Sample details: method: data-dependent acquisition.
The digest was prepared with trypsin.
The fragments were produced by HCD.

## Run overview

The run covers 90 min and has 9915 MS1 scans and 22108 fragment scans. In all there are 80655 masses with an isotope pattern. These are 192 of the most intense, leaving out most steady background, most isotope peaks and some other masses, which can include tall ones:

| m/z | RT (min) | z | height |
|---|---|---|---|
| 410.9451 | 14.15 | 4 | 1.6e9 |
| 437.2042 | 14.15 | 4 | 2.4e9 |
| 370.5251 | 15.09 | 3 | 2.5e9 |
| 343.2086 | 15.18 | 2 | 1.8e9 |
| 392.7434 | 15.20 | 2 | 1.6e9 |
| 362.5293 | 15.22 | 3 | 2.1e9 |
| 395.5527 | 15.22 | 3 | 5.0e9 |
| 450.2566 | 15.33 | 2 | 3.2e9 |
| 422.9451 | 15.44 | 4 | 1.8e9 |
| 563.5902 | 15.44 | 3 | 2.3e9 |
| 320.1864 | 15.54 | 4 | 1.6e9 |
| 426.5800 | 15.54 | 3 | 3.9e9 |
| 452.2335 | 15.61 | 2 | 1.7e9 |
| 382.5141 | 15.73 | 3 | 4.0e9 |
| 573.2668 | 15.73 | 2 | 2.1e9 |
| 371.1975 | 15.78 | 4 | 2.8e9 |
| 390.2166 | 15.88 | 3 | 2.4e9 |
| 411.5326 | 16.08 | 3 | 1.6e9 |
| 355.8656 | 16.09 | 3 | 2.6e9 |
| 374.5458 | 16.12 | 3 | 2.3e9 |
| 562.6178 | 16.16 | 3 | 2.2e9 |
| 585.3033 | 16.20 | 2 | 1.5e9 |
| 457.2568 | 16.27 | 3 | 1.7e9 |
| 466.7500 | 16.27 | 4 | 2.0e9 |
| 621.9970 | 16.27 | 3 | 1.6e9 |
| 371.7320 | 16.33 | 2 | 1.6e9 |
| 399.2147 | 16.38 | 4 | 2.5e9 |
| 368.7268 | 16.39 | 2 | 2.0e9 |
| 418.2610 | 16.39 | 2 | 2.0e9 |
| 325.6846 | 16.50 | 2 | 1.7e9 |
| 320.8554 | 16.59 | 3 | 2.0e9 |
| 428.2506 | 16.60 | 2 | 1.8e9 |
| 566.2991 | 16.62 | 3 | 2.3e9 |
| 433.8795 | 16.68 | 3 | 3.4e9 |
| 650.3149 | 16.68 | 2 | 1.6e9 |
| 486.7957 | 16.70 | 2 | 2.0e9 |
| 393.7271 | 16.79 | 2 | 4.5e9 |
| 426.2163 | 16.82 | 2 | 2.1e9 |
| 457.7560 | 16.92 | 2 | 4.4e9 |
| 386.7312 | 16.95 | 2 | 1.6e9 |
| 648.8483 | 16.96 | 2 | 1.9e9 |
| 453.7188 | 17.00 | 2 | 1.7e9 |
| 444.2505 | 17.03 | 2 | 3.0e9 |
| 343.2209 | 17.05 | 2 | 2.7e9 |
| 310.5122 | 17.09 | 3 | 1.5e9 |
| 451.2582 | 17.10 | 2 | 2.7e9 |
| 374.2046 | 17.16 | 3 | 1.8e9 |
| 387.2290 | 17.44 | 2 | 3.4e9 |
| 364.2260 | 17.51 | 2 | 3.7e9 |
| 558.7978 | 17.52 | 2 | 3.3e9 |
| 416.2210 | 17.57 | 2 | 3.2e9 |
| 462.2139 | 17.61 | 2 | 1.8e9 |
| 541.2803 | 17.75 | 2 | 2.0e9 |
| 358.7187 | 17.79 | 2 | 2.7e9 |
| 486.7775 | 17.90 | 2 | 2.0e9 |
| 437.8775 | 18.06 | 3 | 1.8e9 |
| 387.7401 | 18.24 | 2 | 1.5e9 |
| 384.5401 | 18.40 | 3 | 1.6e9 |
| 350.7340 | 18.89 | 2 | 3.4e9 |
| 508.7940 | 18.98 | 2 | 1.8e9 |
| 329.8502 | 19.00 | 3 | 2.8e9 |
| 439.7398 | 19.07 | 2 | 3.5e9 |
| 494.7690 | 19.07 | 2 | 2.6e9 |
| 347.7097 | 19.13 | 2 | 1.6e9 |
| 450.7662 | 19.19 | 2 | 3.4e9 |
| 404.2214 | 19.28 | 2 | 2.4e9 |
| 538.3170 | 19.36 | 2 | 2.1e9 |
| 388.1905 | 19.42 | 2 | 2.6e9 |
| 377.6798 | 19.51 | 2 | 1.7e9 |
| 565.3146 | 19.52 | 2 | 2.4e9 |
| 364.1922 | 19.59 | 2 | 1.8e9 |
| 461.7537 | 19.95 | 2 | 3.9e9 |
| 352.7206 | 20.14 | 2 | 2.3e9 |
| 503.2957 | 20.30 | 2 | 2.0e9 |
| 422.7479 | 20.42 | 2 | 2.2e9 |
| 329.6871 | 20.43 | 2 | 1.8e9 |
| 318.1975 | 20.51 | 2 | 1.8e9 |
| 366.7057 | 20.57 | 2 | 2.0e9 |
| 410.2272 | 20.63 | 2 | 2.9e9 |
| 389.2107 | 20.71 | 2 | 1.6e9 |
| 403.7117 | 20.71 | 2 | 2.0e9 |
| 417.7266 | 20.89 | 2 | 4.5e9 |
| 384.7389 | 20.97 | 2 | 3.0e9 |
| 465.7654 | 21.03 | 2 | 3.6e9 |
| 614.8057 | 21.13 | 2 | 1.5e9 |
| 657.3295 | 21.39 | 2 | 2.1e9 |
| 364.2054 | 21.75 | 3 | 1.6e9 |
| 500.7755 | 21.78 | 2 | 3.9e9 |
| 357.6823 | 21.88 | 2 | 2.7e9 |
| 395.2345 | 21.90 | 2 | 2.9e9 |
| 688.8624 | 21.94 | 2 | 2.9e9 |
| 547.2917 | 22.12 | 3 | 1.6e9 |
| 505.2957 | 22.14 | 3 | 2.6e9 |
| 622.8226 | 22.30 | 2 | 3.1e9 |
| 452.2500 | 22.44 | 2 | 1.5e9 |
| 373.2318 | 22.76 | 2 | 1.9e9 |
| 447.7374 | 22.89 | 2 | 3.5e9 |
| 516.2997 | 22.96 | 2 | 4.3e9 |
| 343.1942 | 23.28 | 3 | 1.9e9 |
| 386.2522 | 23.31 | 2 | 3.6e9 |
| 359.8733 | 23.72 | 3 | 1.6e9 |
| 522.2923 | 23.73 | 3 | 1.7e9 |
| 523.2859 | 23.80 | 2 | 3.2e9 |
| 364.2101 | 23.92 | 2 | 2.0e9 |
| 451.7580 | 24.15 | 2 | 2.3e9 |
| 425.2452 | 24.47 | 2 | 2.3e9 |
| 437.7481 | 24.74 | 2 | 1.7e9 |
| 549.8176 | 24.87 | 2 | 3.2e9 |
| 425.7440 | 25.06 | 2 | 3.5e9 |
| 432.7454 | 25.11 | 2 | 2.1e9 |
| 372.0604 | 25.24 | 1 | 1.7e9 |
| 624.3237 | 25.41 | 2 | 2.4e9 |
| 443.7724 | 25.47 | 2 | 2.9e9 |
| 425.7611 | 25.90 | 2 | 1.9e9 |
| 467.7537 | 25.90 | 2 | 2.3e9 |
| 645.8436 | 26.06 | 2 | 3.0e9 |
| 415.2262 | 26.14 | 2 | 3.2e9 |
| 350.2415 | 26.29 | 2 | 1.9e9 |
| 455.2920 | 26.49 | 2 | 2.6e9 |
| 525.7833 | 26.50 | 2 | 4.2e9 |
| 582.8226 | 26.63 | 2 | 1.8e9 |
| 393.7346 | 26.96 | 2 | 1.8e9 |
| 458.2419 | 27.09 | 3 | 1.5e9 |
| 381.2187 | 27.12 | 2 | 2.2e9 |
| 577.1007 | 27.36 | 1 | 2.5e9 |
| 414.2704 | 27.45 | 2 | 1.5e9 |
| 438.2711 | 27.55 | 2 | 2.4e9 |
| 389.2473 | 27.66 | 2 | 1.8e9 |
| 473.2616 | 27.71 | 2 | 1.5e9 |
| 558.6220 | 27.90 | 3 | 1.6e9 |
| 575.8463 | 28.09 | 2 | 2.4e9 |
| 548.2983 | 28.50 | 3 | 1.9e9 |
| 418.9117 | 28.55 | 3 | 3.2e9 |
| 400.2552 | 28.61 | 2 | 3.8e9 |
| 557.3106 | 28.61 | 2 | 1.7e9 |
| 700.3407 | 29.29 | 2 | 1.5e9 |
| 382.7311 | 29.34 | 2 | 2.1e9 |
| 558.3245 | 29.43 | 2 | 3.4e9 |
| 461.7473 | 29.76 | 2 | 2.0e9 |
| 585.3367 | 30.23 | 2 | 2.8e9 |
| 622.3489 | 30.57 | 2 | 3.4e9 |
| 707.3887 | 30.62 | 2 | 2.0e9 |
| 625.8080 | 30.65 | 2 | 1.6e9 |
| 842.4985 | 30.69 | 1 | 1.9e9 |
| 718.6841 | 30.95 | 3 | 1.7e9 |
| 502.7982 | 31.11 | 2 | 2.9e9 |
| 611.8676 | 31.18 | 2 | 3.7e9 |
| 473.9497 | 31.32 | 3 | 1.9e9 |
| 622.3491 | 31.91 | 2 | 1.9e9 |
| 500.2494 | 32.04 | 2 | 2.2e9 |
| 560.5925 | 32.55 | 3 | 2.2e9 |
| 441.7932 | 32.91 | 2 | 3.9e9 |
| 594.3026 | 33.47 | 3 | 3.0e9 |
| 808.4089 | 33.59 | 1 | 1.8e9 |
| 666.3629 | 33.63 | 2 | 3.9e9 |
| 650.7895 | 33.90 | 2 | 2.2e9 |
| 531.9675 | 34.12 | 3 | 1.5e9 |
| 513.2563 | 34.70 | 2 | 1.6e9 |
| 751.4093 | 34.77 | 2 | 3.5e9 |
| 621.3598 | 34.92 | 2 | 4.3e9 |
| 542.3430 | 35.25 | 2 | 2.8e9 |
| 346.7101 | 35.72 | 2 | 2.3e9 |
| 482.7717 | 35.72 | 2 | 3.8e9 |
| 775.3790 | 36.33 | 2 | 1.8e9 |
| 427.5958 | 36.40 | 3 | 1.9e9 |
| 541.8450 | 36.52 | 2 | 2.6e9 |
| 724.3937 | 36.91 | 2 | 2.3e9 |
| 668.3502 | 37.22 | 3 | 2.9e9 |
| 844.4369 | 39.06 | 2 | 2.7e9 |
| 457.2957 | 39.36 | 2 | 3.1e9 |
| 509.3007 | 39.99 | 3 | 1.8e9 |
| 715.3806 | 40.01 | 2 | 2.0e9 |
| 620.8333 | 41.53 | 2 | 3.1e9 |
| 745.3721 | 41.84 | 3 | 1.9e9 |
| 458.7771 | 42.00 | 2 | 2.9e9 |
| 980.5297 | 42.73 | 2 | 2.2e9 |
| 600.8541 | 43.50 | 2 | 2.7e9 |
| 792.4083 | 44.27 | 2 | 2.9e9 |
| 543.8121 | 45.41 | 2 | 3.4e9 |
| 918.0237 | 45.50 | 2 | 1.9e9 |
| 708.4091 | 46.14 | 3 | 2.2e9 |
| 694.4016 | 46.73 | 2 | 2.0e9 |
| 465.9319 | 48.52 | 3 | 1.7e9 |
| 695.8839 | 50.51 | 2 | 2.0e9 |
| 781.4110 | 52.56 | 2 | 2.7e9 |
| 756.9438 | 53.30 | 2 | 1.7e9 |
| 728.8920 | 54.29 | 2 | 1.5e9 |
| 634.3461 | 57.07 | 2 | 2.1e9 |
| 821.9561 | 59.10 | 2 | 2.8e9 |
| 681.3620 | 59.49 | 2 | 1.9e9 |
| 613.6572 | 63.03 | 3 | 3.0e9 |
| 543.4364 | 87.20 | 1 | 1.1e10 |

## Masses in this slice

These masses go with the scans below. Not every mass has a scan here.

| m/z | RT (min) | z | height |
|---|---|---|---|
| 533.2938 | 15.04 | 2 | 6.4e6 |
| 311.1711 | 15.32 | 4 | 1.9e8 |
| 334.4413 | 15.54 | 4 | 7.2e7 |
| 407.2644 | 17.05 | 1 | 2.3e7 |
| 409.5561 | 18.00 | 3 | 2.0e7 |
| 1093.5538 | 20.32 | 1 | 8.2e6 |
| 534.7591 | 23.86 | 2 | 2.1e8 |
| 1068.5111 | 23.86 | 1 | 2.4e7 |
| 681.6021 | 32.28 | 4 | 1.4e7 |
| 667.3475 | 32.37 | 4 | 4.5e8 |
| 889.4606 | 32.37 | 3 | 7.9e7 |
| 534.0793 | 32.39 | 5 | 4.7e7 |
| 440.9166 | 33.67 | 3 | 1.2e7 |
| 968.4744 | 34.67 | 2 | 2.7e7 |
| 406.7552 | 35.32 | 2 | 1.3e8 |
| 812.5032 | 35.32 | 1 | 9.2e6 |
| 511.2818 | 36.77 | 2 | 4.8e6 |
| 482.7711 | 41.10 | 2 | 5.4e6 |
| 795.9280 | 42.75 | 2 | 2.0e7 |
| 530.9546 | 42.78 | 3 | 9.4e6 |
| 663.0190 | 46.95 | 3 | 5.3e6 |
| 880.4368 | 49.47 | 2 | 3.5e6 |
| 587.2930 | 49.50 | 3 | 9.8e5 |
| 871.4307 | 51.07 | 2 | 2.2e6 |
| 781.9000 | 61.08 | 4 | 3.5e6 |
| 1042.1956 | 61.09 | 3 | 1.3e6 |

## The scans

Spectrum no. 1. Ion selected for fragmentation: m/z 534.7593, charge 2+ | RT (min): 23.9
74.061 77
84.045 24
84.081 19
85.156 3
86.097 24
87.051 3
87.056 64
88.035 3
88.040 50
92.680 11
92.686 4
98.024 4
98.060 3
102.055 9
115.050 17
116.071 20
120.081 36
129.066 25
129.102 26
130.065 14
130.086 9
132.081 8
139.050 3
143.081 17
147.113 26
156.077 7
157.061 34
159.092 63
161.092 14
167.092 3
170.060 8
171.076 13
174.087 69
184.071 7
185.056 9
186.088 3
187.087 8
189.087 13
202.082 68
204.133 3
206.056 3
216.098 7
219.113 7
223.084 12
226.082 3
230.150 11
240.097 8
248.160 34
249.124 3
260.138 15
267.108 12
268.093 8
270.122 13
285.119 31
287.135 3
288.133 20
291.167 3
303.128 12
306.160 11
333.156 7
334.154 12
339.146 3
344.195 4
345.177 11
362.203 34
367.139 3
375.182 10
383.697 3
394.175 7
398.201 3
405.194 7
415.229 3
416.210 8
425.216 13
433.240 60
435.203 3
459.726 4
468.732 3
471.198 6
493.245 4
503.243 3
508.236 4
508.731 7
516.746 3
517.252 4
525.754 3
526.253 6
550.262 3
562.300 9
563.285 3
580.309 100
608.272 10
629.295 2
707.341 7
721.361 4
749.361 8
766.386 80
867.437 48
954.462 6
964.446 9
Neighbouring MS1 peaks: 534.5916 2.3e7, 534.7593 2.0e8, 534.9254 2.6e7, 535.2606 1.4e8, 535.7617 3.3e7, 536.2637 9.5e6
Peak identities: 147.11 y_1, 248.16 y_2, 362.20 y_3, 433.24 y_4, 580.31 y_5, 766.39 y_6, 383.70 y_6^2+, 867.44 y_7, 954.46 y_8, 202.08 b_2, 303.13 b_3, 129.10 y_1-18, 130.09 y_1-17, 230.15 y_2-18, 344.20 y_3-18, 345.18 y_3-17, 415.23 y_4-18, 416.21 y_4-17, 562.30 y_5-18, 563.29 y_5-17, 749.36 y_6-17, 375.18 y_6-17^2+, 425.22 y_7-18^2+, 468.73 y_8-18^2+, 184.07 b_2-18, 185.06 b_2-17, 285.12 b_3-18, 471.20 b_4-18, 87.06 a_1, 174.09 a_2, 525.75 prec-18^2+, 161.09 int. ST-28, 171.08 int. ST-18, 186.09 int. AN, 189.09 int. ST, 216.10 int. NT, 219.11 int. FA, 260.14 int. TW-28, 270.12 int. TW-18, 287.14 int. ANT, 288.13 int. TW, 306.16 int. WF-28, 333.16 int. FAN, 334.15 int. WF, 405.19 int. WFA, 435.20 int. TWF, 74.06 imm T, 84.08 imm K-17, 120.08 imm F, 159.09 imm W
What it could be:
1) NSTWFANTK | very high

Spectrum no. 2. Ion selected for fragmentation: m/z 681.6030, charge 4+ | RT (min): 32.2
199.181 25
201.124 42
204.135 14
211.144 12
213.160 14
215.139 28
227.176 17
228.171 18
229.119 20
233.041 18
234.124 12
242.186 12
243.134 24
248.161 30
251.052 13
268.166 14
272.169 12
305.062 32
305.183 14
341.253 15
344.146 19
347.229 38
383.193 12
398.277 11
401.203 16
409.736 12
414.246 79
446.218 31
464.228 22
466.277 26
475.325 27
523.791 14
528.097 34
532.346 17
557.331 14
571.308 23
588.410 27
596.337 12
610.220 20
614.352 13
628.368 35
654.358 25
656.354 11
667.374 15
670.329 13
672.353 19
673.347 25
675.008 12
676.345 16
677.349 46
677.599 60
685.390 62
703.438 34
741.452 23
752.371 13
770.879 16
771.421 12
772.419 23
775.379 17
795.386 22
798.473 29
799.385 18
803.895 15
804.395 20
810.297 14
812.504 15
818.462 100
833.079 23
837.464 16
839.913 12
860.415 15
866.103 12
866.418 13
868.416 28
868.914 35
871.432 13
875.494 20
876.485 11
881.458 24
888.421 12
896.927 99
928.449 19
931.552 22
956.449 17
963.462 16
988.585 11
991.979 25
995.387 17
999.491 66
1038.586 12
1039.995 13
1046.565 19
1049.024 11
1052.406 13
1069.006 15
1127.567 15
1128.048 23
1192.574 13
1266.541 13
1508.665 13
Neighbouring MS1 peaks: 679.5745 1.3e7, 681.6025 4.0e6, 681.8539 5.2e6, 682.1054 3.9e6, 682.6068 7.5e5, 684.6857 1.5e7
Peak identities: 248.16 y_2, 347.23 y_3, 475.33 y_4, 588.41 y_5, 703.44 y_6, 818.46 y_7, 409.74 y_7^2+, 931.55 y_8, 466.28 y_8^2+, 1046.57 y_9, 523.79 y_9^2+, 770.88 y_14^2+, 963.46 y_18^2+, 398.28 b_3, 614.35 b_5, 685.39 b_6, 798.47 b_7, 775.38 b_14^2+, 803.90 b_15^2+, 896.93 b_17^2+, 268.17 b_2-17, 596.34 b_5-18, 667.37 b_6-18, 795.39 b_15-17^2+, 888.42 b_17-17^2+, 677.35 prec-17^4+, 341.25 int. LKV, 344.15 int. DID, 401.20 int. LESA, 677.60 prec-17^4+ isotope, 804.40 b_15^2+ isotope
What it could be:
1) (+57.02)-KVLESAIANAEHNDGADIDDLKVTK | low
2) KVLE(+57.02)SAIANAEHNDGADIDDLKVTK | very low
3) K(+57.02)VLESAIANAEHNDGADIDDLKVTK | very low

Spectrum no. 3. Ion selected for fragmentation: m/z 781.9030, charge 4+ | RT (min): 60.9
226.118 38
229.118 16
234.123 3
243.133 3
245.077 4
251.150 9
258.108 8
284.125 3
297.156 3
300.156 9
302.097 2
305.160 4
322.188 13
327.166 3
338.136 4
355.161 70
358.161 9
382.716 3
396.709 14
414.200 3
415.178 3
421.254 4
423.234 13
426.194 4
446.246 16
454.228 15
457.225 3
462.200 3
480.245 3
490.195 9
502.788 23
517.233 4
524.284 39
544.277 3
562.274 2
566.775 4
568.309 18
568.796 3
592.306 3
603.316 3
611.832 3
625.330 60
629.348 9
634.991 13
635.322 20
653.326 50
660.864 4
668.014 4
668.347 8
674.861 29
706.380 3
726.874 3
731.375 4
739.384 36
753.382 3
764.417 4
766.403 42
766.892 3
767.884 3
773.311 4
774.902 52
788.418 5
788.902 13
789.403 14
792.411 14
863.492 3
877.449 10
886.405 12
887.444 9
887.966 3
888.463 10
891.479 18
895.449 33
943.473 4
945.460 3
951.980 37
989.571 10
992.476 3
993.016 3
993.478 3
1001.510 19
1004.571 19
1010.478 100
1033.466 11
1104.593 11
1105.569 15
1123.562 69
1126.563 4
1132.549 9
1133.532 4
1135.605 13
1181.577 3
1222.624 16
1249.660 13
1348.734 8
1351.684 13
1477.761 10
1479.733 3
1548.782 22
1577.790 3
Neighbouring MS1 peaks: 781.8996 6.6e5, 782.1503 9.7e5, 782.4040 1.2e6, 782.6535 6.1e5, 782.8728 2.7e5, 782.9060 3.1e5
Peak identities: 322.19 y_2, 423.23 y_3, 524.28 y_4, 653.33 y_5, 327.17 y_5^2+, 766.40 y_6, 895.45 y_7, 1010.48 y_8, 1123.56 y_9, 1222.62 y_10, 1351.68 y_11, 1479.73 y_12, 788.90 y_13^2+, 251.15 b_2, 421.25 b_3, 629.35 b_5, 792.41 b_6, 396.71 b_6^2+, 891.48 b_7, 446.25 b_7^2+, 1004.57 b_8, 502.79 b_8^2+, 1135.61 b_9, 568.31 b_9^2+, 1249.66 b_10, 625.33 b_10^2+, 1348.73 b_11, 674.86 b_11^2+, 1477.76 b_12, 739.38 b_12^2+, 1548.78 b_13, 774.90 b_13^2+, 887.44 b_15^2+, 951.98 b_16^2+, 634.99 b_16^3+, 1001.51 b_17^2+, 668.01 b_17^3+, 305.16 y_2-17, 635.32 y_5-18, 877.45 y_7-18, 992.48 y_8-18, 1105.57 y_9-18, 603.32 y_10-17^2+, 731.38 y_12-18^2+, 943.47 b_16-17^2+, 993.02 b_17-17^2+, 764.42 a_6, 863.49 a_7, 226.12 int. PQ, 229.12 int. VE, 243.13 int. EL, 245.08 int. DE, 258.11 int. QE, 297.16 int. APQ, 300.16 int. VEA, 355.16 int. PQE, 358.16 int. IDE, 414.20 int. NVEA, 454.23 int. PQEV, 457.23 int. EVID, 668.35 b_17^3+ isotope, 789.40 y_13^2+ isotope, 993.48 y_8-18 isotope
What it could be:
1) LHK(+42.01)AHYVLMNVEAPQEVIDELETTFR | high

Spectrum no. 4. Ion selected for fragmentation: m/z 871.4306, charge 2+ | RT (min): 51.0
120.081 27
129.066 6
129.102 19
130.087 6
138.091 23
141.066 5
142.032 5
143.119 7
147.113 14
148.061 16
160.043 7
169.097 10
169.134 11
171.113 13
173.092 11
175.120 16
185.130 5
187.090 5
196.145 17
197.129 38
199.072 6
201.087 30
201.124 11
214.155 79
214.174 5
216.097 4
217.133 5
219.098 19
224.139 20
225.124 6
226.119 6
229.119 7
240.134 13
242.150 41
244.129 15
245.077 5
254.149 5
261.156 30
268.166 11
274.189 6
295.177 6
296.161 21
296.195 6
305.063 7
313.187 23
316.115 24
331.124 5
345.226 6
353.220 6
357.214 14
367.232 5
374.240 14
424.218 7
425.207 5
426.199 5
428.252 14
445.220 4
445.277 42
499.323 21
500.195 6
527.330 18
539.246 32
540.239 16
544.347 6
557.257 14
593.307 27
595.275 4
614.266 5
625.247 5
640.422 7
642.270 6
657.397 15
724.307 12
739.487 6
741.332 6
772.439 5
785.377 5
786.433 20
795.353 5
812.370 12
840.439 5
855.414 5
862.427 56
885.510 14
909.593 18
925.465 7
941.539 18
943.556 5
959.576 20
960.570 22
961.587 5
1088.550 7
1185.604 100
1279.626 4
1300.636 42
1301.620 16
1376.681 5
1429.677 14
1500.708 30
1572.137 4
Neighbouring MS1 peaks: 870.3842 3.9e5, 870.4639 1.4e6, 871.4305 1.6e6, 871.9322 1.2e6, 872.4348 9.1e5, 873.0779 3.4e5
Peak identities: 147.11 y_1, 261.16 y_2, 374.24 y_3, 445.28 y_4, 544.35 y_5, 1088.55 y_9, 1185.60 y_10, 593.31 y_10^2+, 1300.64 y_11, 1429.68 y_12, 1500.71 y_13, 242.15 b_2, 313.19 b_3, 557.26 b_5, 129.10 y_1-18, 130.09 y_1-17, 244.13 y_2-17, 357.21 y_3-17, 428.25 y_4-17, 224.14 b_2-18, 225.12 b_2-17, 295.18 b_3-18, 296.16 b_3-17, 424.22 b_4-18, 425.21 b_4-17, 539.25 b_5-18, 214.16 a_2, 862.43 prec-18^2+, 143.12 int. VA-28, 171.11 int. VA, 173.09 int. AE-28, 185.13 int. LA, 201.09 int. AE, 245.08 int. ED, 316.12 int. AED, 642.27 int. PFNN(-17.03)W, 741.33 int. PFNN(-17.03)WV, 120.08 imm F
What it could be:
1) QLAEDPFNN(-17.03)WVALNK | very low
2) QLAEDPFN(-17.03)NWVALNK | very low

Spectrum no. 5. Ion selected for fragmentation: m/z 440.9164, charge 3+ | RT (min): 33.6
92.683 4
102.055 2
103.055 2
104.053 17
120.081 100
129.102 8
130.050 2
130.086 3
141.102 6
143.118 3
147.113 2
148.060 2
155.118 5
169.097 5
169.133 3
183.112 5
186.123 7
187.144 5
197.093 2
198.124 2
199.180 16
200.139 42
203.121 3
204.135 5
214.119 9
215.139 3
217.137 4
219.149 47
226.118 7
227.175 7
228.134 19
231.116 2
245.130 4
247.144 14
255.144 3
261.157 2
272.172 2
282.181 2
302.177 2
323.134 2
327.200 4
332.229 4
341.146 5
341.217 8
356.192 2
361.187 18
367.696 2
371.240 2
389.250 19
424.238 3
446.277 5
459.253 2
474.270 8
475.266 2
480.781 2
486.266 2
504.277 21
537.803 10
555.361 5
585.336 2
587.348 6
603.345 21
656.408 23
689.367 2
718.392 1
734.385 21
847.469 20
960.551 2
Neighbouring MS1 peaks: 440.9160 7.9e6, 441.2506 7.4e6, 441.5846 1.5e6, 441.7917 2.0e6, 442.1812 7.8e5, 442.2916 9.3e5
Peak identities: 147.11 y_1, 332.23 y_2, 389.25 y_3, 504.28 y_4, 603.35 y_5, 302.18 y_5^2+, 734.39 y_6, 367.70 y_6^2+, 847.47 y_7, 424.24 y_7^2+, 960.55 y_8, 480.78 y_8^2+, 537.80 y_9^2+, 247.14 b_2, 361.19 b_3, 474.27 b_4, 718.39 b_6, 129.10 y_1-18, 130.09 y_1-17, 371.24 y_3-18, 486.27 y_4-18, 585.34 y_5-18, 219.15 a_2, 446.28 a_4, 186.12 int. VN-28, 199.18 int. IL-28, 200.14 int. NI-28, 203.12 int. MV-28, 214.12 int. VN, 217.14 int. LM-28, 227.18 int. IL, 228.13 int. NI, 231.12 int. MV, 245.13 int. LM, 327.20 int. VNI, 341.22 int. NIL, 104.05 imm M, 120.08 imm F
What it could be:
1) FVNILMVDGK(+57.02)K | moderate

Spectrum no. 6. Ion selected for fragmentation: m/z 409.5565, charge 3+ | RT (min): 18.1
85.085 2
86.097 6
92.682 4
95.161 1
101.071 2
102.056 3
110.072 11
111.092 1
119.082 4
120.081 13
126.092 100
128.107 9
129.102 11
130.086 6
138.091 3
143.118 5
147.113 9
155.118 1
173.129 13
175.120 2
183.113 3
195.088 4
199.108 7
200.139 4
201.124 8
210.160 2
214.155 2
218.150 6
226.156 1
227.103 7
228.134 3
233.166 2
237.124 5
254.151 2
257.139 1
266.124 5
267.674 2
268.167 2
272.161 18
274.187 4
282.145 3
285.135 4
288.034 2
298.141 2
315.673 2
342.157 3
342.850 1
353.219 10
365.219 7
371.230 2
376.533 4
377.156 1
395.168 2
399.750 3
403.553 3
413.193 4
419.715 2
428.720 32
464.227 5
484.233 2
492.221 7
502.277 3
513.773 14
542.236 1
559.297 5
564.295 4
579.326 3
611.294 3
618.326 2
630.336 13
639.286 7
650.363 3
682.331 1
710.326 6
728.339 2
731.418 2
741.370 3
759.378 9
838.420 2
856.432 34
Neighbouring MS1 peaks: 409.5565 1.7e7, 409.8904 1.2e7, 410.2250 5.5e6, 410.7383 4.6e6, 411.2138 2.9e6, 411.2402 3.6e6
Peak identities: 147.11 y_1, 218.15 y_2, 365.22 y_3, 183.11 y_3^2+, 502.28 y_4, 559.30 y_5, 630.34 y_6, 315.67 y_6^2+, 759.38 y_7, 856.43 y_8, 428.72 y_8^2+, 513.77 y_9^2+, 342.85 y_9^3+, 564.30 y_10^2+, 376.53 y_10^3+, 201.12 b_2, 371.23 b_3, 129.10 y_1-18, 130.09 y_1-17, 200.14 y_2-18, 741.37 y_7-18, 838.42 y_8-18, 419.72 y_8-18^2+, 353.22 b_3-18, 173.13 a_2, 403.55 prec-18^3+, 195.09 int. GH, 199.11 int. PE-28, 227.10 int. PE, 254.15 int. TK(+42.01)-18, 257.14 int. HF-28, 266.12 int. AGH, 268.17 int. K(+42.01)P, 272.16 int. TK(+42.01), 285.14 int. HF, 298.14 int. PEA, 342.16 int. GHF, 395.17 int. EAGH, 413.19 int. AGHF, 492.22 int. PEAGH, 639.29 int. PEAGHF, 102.06 imm E, 110.07 imm H, 120.08 imm F, 126.09 imm K(ac)-17, 143.12 imm K(ac)
What it could be:
1) VTK(+42.01)PEAGHFAK | high

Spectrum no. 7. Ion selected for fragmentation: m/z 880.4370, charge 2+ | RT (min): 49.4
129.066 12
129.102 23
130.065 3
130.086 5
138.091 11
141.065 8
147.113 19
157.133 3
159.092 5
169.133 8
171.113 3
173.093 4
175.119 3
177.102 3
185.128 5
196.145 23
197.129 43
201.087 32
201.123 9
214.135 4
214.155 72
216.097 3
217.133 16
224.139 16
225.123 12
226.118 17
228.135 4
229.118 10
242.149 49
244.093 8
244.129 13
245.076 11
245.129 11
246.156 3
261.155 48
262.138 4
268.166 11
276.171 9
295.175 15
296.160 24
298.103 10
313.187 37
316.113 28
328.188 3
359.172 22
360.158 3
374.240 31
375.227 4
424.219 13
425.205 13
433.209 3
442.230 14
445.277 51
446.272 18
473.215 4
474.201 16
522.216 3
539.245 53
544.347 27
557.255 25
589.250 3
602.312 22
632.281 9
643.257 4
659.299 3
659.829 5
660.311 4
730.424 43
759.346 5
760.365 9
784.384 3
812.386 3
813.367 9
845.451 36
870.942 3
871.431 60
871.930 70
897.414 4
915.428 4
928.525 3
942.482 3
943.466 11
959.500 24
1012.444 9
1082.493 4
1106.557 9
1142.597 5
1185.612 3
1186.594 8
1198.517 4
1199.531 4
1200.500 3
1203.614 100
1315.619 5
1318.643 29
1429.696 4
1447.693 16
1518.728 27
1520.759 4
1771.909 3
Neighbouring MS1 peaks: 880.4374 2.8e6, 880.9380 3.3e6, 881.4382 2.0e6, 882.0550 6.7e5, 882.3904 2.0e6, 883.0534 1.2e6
Peak identities: 147.11 y_1, 261.16 y_2, 374.24 y_3, 445.28 y_4, 544.35 y_5, 730.42 y_6, 845.45 y_7, 959.50 y_8, 1106.56 y_9, 1203.61 y_10, 602.31 y_10^2+, 1318.64 y_11, 659.83 y_11^2+, 1447.69 y_12, 1518.73 y_13, 242.15 b_2, 313.19 b_3, 442.23 b_4, 557.26 b_5, 915.43 b_8, 129.10 y_1-18, 130.09 y_1-17, 244.13 y_2-17, 1186.59 y_10-17, 224.14 b_2-18, 225.12 b_2-17, 295.18 b_3-18, 296.16 b_3-17, 424.22 b_4-18, 425.21 b_4-17, 539.25 b_5-18, 897.41 b_8-18, 1012.44 b_9-18, 1198.52 b_10-18, 214.16 a_2, 871.43 prec-18^2+, 871.93 prec-17^2+, 157.13 int. LA-28, 171.11 int. VA, 173.09 int. AE-28, 185.13 int. LA, 201.09 int. AE, 217.13 int. PF-28, 228.14 int. LN, 245.08 int. ED, 245.13 int. PF, 298.10 int. AED-18, 316.11 int. AED, 359.17 int. PFN, 360.16 int. DPF, 474.20 int. DPFN, 759.35 int. PFNN(+0.98)WV, 159.09 imm W, 1199.53 b_10-18 isotope
What it could be:
1) QLAEDPFNN(+0.98)WVALNK | very high

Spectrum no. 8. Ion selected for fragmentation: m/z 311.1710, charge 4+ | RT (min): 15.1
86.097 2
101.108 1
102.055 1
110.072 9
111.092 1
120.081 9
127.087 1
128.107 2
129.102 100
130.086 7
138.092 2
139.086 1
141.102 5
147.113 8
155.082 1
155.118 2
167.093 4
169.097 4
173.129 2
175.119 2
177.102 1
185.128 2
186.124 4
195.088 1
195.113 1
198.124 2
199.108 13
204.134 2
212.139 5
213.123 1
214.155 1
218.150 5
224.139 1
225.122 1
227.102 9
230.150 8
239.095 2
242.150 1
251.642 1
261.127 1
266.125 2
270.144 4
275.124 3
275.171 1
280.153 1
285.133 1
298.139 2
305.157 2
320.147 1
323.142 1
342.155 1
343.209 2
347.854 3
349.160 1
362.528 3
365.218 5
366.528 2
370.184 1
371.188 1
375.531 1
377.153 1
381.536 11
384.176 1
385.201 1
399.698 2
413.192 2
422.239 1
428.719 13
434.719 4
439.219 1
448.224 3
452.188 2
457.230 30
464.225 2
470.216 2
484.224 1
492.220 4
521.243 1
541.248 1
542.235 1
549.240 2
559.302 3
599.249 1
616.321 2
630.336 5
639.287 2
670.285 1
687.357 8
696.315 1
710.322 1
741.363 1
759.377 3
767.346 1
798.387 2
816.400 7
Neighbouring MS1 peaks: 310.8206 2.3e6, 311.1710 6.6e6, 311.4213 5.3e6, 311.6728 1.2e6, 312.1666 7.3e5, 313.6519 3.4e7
Peak identities: 147.11 y_1, 218.15 y_2, 365.22 y_3, 251.64 y_4^2+, 559.30 y_5, 280.15 y_5^2+, 630.34 y_6, 759.38 y_7, 428.72 y_8^2+, 362.53 y_10^3+, 242.15 b_4^2+, 130.09 y_1-17, 741.36 y_7-18, 371.19 y_7-18^2+, 129.10 a_1, 230.15 a_2, 167.09 int. GH-28, 195.09 int. GH, 199.11 int. PE-28, 227.10 int. PE, 266.13 int. AGH, 285.13 int. HF, 298.14 int. PEA, 342.16 int. GHF, 413.19 int. AGHF, 492.22 int. PEAGH, 639.29 int. PEAGHF, 101.11 imm K, 102.06 imm E, 110.07 imm H, 120.08 imm F
What it could be:
1) (+57.02)-VTKPEAGHFAK | low
2) VTKPEAGH(+57.02)FAK | very low
3) VTK(+57.02)PEAGHFAK | very low
4) VTKPE(+57.02)AGHFAK | very low

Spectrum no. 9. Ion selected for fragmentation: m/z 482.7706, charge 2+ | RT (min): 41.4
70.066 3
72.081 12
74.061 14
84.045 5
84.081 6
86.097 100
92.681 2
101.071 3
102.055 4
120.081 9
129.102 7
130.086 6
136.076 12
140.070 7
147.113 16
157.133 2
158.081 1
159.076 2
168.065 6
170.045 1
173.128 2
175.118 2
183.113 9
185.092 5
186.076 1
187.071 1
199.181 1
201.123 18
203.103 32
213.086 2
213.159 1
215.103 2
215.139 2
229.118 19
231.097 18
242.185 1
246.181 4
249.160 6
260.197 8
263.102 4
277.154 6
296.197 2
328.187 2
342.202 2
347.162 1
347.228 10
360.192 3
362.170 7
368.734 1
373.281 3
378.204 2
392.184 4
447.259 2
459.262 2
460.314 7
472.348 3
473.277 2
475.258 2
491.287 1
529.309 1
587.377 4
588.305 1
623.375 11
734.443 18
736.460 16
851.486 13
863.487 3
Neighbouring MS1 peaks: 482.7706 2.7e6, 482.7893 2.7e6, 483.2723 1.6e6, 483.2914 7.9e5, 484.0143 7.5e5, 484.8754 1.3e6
Peak identities: 147.11 y_1, 260.20 y_2, 373.28 y_3, 472.35 y_4, 587.38 y_5, 734.44 y_6, 863.49 y_7, 231.10 b_2, 129.10 y_1-18, 130.09 y_1-17, 242.19 y_2-18, 213.09 b_2-18, 74.06 a_1, 203.10 a_2, 213.16 int. VI, 215.10 int. DV, 263.10 int. FD, 328.19 int. DVI, 362.17 int. FDV, 72.08 imm V, 84.05 imm E-18, 84.08 imm K-17, 86.10 imm L/I, 102.06 imm E, 120.08 imm F
What it could be:
1) TEFDVILK | very high

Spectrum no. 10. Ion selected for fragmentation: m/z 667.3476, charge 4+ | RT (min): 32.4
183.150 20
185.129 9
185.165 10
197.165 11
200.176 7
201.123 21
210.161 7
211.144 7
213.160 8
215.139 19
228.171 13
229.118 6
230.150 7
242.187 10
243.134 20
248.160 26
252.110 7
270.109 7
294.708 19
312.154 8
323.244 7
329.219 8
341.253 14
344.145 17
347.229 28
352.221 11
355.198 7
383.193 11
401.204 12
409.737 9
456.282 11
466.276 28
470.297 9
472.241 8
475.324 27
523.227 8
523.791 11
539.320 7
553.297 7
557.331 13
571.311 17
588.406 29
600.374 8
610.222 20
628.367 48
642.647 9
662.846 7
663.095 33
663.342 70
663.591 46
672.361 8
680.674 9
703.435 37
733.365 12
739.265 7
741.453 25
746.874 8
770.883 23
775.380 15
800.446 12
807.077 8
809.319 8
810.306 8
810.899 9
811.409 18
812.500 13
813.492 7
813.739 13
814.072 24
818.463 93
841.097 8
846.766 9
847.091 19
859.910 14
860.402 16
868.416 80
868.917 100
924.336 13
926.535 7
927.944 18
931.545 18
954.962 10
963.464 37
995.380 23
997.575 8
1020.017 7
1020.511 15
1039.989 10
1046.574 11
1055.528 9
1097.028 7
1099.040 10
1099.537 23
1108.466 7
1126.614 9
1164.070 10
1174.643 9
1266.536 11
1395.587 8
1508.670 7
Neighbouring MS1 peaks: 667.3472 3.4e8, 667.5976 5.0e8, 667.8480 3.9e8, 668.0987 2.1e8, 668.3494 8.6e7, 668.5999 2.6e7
Peak identities: 248.16 y_2, 347.23 y_3, 475.32 y_4, 588.41 y_5, 294.71 y_5^2+, 703.44 y_6, 352.22 y_6^2+, 818.46 y_7, 409.74 y_7^2+, 931.55 y_8, 466.28 y_8^2+, 1046.57 y_9, 523.79 y_9^2+, 1174.64 y_11, 770.88 y_14^2+, 927.94 y_17^2+, 963.46 y_18^2+, 642.65 y_18^3+, 1020.02 y_19^2+, 1055.53 y_20^2+, 1099.04 y_21^2+, 813.74 y_23^3+, 846.77 y_24^3+, 228.17 b_2, 341.25 b_3, 470.30 b_4, 557.33 b_5, 628.37 b_6, 741.45 b_7, 926.54 b_9, 997.58 b_10, 1126.61 b_11, 746.87 b_14^2+, 775.38 b_15^2+, 810.90 b_16^2+, 868.42 b_17^2+, 1039.99 b_20^2+, 807.08 b_23^3+, 230.15 y_2-18, 329.22 y_3-18, 800.45 y_7-18, 954.96 y_18-17^2+, 210.16 b_2-18, 211.14 b_2-17, 323.24 b_3-18, 539.32 b_5-18, 859.91 b_17-17^2+, 200.18 a_2, 600.37 a_6, 662.85 prec-18^4+, 663.10 prec-17^4+, 185.13 int. AI, 185.17 int. VL-28, 201.12 int. VT, 213.16 int. VL, 215.14 int. LE-28, 229.12 int. DI, 242.19 int. LK, 243.13 int. LE, 252.11 int. HN, 344.15 int. DID, 401.20 int. LESA, 456.28 int. DLKV, 472.24 int. DDLK, 663.34 prec-17^4+ isotope, 663.59 prec-17^4+ 2nd isotope, 814.07 y_23^3+ isotope, 868.92 b_17^2+ isotope, 1020.51 y_19^2+ isotope, 1099.54 y_21^2+ isotope
What it could be:
1) KVLESAIANAEHNDGADIDDLKVTK | very high

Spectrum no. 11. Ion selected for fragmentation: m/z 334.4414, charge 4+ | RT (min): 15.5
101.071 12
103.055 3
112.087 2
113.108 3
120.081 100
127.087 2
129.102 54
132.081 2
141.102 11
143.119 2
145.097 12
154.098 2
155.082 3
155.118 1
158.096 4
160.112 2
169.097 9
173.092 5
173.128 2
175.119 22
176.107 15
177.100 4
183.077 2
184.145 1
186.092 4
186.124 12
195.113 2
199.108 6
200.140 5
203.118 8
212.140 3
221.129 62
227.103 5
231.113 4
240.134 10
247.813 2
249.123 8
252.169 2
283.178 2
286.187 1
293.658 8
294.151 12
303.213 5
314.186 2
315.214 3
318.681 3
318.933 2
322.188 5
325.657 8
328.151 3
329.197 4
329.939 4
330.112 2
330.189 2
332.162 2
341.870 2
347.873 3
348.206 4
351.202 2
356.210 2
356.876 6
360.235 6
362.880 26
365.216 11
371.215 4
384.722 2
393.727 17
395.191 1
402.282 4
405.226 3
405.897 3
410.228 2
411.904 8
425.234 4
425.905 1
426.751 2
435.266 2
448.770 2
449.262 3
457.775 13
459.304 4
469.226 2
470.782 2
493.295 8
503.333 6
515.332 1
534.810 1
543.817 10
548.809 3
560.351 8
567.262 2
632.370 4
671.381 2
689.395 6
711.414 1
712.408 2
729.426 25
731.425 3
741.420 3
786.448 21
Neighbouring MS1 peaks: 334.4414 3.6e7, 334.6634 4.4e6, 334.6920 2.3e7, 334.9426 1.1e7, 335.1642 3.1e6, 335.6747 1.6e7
Peak identities: 175.12 y_1, 303.21 y_2, 402.28 y_3, 503.33 y_4, 252.17 y_4^2+, 689.40 y_5, 786.45 y_6, 393.73 y_6^2+, 457.78 y_7^2+, 493.30 y_8^2+, 329.20 y_8^3+, 543.82 y_9^2+, 362.88 y_9^3+, 411.90 y_10^3+, 249.12 b_2, 286.19 y_2-17, 671.38 y_5-18, 384.72 y_6-18^2+, 448.77 y_7-18^2+, 449.26 y_7-17^2+, 534.81 y_9-18^2+, 231.11 b_2-18, 332.16 b_3-18, 221.13 a_2, 329.94 prec-18^4+, 145.10 int. TA-28, 155.08 int. TA-18, 173.09 int. TA, 200.14 int. AK, 112.09 imm R-17, 120.08 imm F, 330.19 prec-18^4+ isotope
What it could be:
1) TFTAKPE(+57.02)TVKR | low
2) TFTAK(+57.02)PETVKR | very low

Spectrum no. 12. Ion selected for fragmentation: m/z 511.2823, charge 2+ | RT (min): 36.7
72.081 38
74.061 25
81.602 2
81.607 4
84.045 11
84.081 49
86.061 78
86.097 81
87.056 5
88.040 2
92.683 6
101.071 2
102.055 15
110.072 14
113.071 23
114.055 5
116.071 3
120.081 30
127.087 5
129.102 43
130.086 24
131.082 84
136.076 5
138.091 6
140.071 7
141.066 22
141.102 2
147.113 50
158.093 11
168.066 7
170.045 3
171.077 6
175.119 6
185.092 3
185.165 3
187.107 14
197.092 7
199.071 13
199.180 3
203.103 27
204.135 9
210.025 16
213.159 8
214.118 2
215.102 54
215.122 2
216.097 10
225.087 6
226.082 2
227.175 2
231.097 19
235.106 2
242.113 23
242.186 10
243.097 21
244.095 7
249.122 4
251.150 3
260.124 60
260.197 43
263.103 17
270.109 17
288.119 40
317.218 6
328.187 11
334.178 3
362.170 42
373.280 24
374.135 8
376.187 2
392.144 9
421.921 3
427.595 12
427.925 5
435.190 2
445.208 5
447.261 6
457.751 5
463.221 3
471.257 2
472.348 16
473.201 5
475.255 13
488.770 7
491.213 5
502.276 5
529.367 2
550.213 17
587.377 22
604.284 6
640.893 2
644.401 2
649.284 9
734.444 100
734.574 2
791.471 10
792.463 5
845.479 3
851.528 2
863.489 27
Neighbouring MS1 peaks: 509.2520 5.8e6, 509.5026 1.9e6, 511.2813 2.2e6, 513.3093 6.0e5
Against scan 9, the neutral mass is about 57.02 Da heavier. The peaks in common include scan 9's y_1, y_2, y_3, y_4, y_5, y_6 and y_7. Moved by the same mass: that scan's b_2 to 288.12.
Peak identities: 147.11 y_1, 260.20 y_2, 373.28 y_3, 472.35 y_4, 587.38 y_5, 734.44 y_6, 863.49 y_7, 288.12 b_2, 435.19 b_3, 550.21 b_4, 649.28 b_5, 129.10 y_1-18, 130.09 y_1-17, 242.19 y_2-18, 845.48 y_7-18, 270.11 b_2-18, 131.08 a_1, 260.12 a_2, 502.28 prec-18^2+, 185.17 int. VI-28, 187.11 int. DV-28, 199.18 int. IL-28, 213.16 int. VI, 215.10 int. DV, 227.18 int. IL, 235.11 int. FD-28, 263.10 int. FD, 328.19 int. DVI, 362.17 int. FDV, 374.14 int. EFD-18, 392.14 int. EFD, 475.26 int. FDVI, 491.21 int. EFDV, 72.08 imm V, 74.06 imm T, 84.05 imm E-18, 84.08 imm K-17, 86.10 imm L/I, 88.04 imm D, 102.06 imm E, 120.08 imm F
What it could be:
1) (+57.02)-TEFDVILK | high

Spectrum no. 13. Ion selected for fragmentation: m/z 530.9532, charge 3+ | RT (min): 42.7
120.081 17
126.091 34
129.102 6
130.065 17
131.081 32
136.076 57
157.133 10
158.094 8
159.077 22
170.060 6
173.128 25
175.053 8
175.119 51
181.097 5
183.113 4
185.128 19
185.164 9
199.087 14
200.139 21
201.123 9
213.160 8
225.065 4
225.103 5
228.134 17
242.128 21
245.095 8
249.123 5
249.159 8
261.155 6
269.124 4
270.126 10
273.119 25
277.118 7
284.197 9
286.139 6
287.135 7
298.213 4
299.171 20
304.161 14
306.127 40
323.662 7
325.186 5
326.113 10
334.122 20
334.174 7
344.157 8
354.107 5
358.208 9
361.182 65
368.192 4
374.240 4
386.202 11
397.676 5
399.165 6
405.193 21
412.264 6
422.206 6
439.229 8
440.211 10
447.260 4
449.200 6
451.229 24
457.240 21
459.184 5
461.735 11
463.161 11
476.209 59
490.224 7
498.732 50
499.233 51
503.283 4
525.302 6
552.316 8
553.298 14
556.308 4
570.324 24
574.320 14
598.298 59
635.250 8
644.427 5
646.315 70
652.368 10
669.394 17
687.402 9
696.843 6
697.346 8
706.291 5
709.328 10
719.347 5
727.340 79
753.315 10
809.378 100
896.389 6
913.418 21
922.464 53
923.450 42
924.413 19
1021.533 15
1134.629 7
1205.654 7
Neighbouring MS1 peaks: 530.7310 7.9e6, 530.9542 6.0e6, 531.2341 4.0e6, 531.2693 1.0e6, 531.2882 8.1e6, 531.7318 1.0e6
Peak identities: 175.12 y_1, 304.16 y_2, 361.18 y_3, 181.10 y_3^2+, 476.21 y_4, 646.32 y_5, 323.66 y_5^2+, 809.38 y_6, 405.19 y_6^2+, 922.46 y_7, 461.74 y_7^2+, 1021.53 y_8, 1205.65 y_10, 159.08 b_2, 273.12 b_3, 386.20 b_4, 457.24 b_5, 570.32 b_6, 669.39 b_7, 158.09 y_1-17, 287.14 y_2-17, 344.16 y_3-17, 459.18 y_4-17, 368.19 b_4-18, 439.23 b_5-18, 440.21 b_5-17, 552.32 b_6-18, 553.30 b_6-17, 652.37 b_7-17, 131.08 a_2, 358.21 a_4, 157.13 int. IA-28, 185.13 int. IA, 185.16 int. LV-28, 200.14 int. NI-28, 213.16 int. LV, 228.13 int. NI, 284.20 int. ALV, 286.14 int. K(+42.01)D, 298.21 int. IAL, 299.17 int. ANI, 334.17 int. YK(+42.01), 447.26 int. LYK(+42.01), 449.20 int. YK(+42.01)D, 126.09 imm K(ac)-17, 136.08 imm Y
What it could be:
1) SANIALVLYK(+42.01)DGER | high

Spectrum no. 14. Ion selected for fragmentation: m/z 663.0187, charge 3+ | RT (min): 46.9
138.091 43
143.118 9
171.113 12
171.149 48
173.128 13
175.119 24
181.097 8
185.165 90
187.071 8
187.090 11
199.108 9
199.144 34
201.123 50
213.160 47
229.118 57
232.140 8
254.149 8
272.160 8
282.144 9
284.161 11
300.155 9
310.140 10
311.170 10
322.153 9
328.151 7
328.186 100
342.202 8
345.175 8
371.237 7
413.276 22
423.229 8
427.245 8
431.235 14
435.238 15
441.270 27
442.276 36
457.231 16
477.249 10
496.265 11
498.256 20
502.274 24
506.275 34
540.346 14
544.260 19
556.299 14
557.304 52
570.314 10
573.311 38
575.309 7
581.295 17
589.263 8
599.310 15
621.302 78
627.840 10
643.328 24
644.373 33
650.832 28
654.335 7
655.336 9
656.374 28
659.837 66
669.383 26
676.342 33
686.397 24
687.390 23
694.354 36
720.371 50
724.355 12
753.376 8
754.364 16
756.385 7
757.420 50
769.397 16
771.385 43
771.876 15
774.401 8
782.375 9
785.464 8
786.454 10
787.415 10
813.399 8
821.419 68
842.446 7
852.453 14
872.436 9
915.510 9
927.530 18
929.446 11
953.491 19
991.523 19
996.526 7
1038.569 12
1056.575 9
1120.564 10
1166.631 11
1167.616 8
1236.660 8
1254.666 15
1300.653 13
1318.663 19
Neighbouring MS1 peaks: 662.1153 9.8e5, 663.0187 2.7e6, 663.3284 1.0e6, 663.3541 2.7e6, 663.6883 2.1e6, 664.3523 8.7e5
Peak identities: 175.12 y_1, 322.15 y_2, 435.24 y_3, 506.28 y_4, 621.30 y_5, 720.37 y_6, 821.42 y_7, 991.52 y_8, 496.27 y_8^2+, 1120.56 y_9, 1318.66 y_11, 659.84 y_11^2+, 724.36 y_12^2+, 213.16 b_2, 328.19 b_3, 441.27 b_4, 669.38 b_6, 996.53 b_9, 1166.63 b_10, 371.24 y_3-64, 442.28 y_4-64, 557.30 y_5-64, 656.37 y_6-64, 757.42 y_7-64, 927.53 y_8-64, 1254.67 y_11-64, 1300.65 y_11-18, 627.84 y_11-64^2+, 650.83 y_11-18^2+, 575.31 b_10-17^2+, 185.17 a_2, 413.28 a_4, 300.16 int. DAL, 310.14 int. EPT-18, 328.15 int. EPT, 342.20 int. IVE, 457.23 int. DIVE, 498.26 int. PTEK(+42.01), 143.12 imm K(ac)
What it could be:
1) LVDIVEPTEK(+42.01)TVDALM(+15.99)R | high

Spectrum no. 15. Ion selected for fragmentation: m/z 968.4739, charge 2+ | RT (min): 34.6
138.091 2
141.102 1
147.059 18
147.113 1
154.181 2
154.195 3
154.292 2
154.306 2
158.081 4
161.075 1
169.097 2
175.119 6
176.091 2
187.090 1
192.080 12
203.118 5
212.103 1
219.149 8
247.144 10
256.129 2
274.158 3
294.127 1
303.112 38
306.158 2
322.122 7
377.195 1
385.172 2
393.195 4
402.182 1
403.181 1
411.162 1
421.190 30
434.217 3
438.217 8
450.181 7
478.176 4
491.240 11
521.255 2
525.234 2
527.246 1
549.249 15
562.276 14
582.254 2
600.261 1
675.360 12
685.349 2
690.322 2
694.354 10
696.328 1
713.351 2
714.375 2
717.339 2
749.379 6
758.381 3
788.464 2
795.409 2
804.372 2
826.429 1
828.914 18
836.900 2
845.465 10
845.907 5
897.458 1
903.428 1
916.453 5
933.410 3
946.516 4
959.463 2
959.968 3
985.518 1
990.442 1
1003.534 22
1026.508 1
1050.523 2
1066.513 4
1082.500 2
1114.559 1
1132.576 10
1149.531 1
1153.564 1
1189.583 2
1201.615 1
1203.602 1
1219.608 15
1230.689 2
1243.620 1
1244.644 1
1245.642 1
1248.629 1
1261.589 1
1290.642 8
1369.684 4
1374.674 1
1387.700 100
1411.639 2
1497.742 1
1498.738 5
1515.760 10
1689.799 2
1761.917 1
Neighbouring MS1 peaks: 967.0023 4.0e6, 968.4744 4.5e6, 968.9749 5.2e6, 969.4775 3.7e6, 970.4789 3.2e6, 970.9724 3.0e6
Peak identities: no ion series assigned
What it could be: no confident match

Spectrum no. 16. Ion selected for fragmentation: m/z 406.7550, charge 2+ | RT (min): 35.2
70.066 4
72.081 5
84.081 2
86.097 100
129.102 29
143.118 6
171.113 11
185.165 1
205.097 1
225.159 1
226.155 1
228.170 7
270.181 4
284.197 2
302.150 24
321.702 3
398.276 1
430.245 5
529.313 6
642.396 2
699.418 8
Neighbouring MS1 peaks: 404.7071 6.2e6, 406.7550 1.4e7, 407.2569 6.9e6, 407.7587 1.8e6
Peak identities: 205.10 y_1, 302.15 y_2, 430.25 y_3, 529.31 y_4, 642.40 y_5, 321.70 y_5^2+, 699.42 y_6, 171.11 b_2, 284.20 b_3, 143.12 a_2, 226.16 int. KP, 228.17 int. VK, 270.18 int. GIV, 398.28 int. GIVK, 70.07 imm P, 72.08 imm V, 84.08 imm K-17, 86.10 imm L/I
What it could be:
1) LGIVKPW | very high

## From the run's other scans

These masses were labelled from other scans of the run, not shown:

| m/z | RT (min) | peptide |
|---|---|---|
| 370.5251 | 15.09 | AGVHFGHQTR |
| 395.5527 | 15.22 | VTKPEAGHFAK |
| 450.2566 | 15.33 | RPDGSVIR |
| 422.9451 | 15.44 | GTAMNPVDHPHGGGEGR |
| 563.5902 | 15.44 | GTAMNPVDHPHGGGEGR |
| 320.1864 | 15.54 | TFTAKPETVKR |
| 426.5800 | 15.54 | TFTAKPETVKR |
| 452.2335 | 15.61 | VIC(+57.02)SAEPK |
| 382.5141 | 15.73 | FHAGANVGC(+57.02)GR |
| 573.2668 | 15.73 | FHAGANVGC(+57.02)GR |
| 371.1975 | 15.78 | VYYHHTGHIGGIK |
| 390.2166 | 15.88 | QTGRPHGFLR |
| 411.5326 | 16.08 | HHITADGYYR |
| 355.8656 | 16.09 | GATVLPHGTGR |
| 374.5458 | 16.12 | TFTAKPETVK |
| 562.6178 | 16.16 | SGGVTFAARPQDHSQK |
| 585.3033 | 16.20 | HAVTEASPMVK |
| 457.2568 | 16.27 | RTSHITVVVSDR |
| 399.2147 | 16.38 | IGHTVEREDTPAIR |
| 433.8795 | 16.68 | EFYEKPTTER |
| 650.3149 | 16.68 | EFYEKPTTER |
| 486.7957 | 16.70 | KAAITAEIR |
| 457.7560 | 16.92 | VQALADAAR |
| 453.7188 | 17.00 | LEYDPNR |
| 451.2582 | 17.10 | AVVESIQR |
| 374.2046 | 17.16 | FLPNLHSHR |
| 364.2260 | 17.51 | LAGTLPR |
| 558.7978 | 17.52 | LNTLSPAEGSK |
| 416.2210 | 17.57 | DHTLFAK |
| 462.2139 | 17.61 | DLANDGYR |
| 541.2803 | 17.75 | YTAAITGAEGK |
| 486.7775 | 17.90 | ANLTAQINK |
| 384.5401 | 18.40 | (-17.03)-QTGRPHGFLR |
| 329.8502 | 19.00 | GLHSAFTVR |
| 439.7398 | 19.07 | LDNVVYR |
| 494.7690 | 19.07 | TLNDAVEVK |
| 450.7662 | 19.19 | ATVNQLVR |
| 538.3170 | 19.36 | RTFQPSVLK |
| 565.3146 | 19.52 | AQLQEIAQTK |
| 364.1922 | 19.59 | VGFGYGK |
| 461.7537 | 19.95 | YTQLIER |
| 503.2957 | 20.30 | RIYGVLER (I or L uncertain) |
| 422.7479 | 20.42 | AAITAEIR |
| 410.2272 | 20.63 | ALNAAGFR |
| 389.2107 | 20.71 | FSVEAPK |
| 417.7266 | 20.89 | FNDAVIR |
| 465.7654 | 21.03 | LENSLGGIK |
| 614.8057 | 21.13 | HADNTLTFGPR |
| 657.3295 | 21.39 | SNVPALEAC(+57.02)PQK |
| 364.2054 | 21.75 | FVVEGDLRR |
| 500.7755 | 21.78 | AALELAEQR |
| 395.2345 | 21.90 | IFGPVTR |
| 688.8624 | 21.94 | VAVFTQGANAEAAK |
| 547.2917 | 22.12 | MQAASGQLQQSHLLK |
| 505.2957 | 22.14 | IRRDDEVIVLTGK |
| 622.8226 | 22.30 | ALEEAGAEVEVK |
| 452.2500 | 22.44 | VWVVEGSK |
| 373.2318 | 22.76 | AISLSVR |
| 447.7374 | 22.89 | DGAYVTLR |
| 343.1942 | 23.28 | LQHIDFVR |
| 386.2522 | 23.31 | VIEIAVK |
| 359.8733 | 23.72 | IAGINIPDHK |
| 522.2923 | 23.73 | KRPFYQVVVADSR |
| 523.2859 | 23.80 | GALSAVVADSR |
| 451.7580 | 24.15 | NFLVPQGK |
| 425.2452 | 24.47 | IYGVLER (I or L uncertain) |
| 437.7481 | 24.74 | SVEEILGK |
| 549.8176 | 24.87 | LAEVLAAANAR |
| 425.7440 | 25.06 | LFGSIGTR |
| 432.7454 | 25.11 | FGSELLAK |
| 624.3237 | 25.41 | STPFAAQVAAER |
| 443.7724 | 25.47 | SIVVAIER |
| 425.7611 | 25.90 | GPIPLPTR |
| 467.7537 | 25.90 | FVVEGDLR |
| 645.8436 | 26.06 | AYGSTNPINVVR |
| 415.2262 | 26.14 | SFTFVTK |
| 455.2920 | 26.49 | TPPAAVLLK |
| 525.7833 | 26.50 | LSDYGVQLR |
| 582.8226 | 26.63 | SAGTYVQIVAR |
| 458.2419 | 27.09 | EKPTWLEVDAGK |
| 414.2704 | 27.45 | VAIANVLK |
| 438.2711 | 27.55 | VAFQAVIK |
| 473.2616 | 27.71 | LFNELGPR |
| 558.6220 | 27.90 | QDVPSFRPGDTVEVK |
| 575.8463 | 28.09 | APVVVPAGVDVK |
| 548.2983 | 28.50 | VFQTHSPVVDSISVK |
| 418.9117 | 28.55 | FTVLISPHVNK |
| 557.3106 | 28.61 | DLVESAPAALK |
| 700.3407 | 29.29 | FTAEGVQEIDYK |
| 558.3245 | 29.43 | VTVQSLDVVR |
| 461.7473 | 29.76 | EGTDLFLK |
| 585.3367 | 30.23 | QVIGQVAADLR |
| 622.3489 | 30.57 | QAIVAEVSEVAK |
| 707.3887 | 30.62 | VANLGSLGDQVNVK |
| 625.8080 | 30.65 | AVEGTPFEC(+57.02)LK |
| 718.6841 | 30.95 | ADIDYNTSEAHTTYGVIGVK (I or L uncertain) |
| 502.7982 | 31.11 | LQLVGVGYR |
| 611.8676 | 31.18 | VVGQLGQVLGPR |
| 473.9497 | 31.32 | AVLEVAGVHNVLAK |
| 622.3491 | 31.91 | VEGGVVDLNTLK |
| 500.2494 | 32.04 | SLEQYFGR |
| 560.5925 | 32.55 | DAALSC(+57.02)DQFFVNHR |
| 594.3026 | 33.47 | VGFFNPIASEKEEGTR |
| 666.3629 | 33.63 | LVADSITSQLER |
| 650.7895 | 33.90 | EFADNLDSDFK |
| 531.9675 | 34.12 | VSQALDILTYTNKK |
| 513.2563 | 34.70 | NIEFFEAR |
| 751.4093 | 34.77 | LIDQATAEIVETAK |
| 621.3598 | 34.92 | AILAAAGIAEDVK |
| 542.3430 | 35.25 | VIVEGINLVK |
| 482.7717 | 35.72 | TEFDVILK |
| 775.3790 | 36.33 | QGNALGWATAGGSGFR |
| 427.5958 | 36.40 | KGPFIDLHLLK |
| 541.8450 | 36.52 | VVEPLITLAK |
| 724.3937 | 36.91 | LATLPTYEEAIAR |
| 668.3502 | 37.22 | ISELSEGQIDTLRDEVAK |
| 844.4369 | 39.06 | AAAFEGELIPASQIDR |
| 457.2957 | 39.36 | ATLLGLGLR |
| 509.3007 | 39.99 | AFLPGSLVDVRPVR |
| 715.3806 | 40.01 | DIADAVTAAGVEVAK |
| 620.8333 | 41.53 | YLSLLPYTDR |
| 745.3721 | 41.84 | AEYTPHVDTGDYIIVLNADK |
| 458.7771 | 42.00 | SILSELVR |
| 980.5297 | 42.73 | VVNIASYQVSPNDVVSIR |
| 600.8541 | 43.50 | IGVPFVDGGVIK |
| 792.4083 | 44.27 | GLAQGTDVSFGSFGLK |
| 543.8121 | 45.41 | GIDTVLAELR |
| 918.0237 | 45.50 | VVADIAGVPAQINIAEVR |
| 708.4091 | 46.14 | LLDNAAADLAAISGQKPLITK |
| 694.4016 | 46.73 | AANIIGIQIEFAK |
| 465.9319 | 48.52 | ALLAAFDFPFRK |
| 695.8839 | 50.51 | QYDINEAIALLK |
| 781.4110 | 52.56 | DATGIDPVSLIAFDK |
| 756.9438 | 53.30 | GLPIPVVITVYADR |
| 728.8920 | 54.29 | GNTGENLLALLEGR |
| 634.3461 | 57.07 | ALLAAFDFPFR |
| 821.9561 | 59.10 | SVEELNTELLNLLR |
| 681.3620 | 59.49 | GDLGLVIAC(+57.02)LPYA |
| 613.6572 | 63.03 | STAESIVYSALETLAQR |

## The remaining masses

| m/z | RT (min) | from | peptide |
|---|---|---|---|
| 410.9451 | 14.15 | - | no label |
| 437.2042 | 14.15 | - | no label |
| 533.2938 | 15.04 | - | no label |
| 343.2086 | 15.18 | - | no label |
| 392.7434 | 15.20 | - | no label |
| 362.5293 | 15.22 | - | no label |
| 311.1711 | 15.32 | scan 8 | (+57.02)-VTKPEAGHFAK (only a guess) |
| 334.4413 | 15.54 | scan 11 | TFTAKPE(+57.02)TVKR (only a guess) |
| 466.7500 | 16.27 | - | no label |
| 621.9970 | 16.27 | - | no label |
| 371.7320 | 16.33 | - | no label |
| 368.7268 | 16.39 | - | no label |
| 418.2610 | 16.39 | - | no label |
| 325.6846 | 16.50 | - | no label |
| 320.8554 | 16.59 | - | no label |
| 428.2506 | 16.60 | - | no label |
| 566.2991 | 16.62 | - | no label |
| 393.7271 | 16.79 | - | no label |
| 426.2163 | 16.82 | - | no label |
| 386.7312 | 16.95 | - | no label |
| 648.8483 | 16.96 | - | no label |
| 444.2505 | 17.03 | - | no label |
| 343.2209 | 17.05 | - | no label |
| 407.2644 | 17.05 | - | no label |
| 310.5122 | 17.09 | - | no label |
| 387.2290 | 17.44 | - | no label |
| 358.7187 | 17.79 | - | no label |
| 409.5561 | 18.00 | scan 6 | VTK(+42.01)PEAGHFAK |
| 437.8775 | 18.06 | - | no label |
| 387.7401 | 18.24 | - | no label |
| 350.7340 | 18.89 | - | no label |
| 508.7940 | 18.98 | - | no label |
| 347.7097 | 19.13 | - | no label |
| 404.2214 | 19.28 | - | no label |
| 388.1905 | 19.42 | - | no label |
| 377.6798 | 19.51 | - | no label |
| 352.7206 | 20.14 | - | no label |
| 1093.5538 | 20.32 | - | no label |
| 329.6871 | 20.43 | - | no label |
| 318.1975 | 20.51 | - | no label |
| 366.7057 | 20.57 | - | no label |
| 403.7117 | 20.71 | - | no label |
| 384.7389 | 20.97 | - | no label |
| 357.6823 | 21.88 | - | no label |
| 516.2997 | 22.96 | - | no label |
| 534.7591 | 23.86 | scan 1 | NSTWFANTK |
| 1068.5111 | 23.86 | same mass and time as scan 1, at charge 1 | NSTWFANTK |
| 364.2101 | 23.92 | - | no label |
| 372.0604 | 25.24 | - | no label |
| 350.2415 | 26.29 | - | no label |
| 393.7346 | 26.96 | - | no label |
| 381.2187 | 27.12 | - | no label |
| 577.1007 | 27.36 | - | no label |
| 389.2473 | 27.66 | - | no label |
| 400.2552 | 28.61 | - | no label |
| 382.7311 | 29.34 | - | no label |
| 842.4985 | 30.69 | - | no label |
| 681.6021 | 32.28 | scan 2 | (+57.02)-KVLESAIANAEHNDGADIDDLKVTK (only a guess) |
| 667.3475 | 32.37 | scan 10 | KVLESAIANAEHNDGADIDDLKVTK |
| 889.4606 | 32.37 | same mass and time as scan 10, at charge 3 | KVLESAIANAEHNDGADIDDLKVTK |
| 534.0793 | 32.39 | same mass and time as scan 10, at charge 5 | KVLESAIANAEHNDGADIDDLKVTK |
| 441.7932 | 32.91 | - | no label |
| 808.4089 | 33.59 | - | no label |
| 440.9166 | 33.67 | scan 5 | FVNILMVDGK(+57.02)K (uncertain) |
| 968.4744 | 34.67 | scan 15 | no label |
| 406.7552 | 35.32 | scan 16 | LGIVKPW |
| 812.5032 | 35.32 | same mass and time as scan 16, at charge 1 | LGIVKPW |
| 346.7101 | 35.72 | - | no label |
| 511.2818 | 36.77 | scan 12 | (+57.02)-TEFDVILK |
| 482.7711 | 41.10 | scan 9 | TEFDVILK |
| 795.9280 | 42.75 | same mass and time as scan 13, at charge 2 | SANIALVLYK(+42.01)DGER |
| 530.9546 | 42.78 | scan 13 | SANIALVLYK(+42.01)DGER |
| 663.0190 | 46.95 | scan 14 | LVDIVEPTEK(+42.01)TVDALM(+15.99)R |
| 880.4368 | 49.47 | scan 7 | QLAEDPFNN(+0.98)WVALNK |
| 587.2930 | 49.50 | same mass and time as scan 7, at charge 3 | QLAEDPFNN(+0.98)WVALNK |
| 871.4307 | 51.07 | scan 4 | QLAEDPFNN(-17.03)WVALNK (only a guess) |
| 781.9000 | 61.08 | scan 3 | LHK(+42.01)AHYVLMNVEAPQEVIDELETTFR |
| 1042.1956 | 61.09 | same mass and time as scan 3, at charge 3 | LHK(+42.01)AHYVLMNVEAPQEVIDELETTFR |
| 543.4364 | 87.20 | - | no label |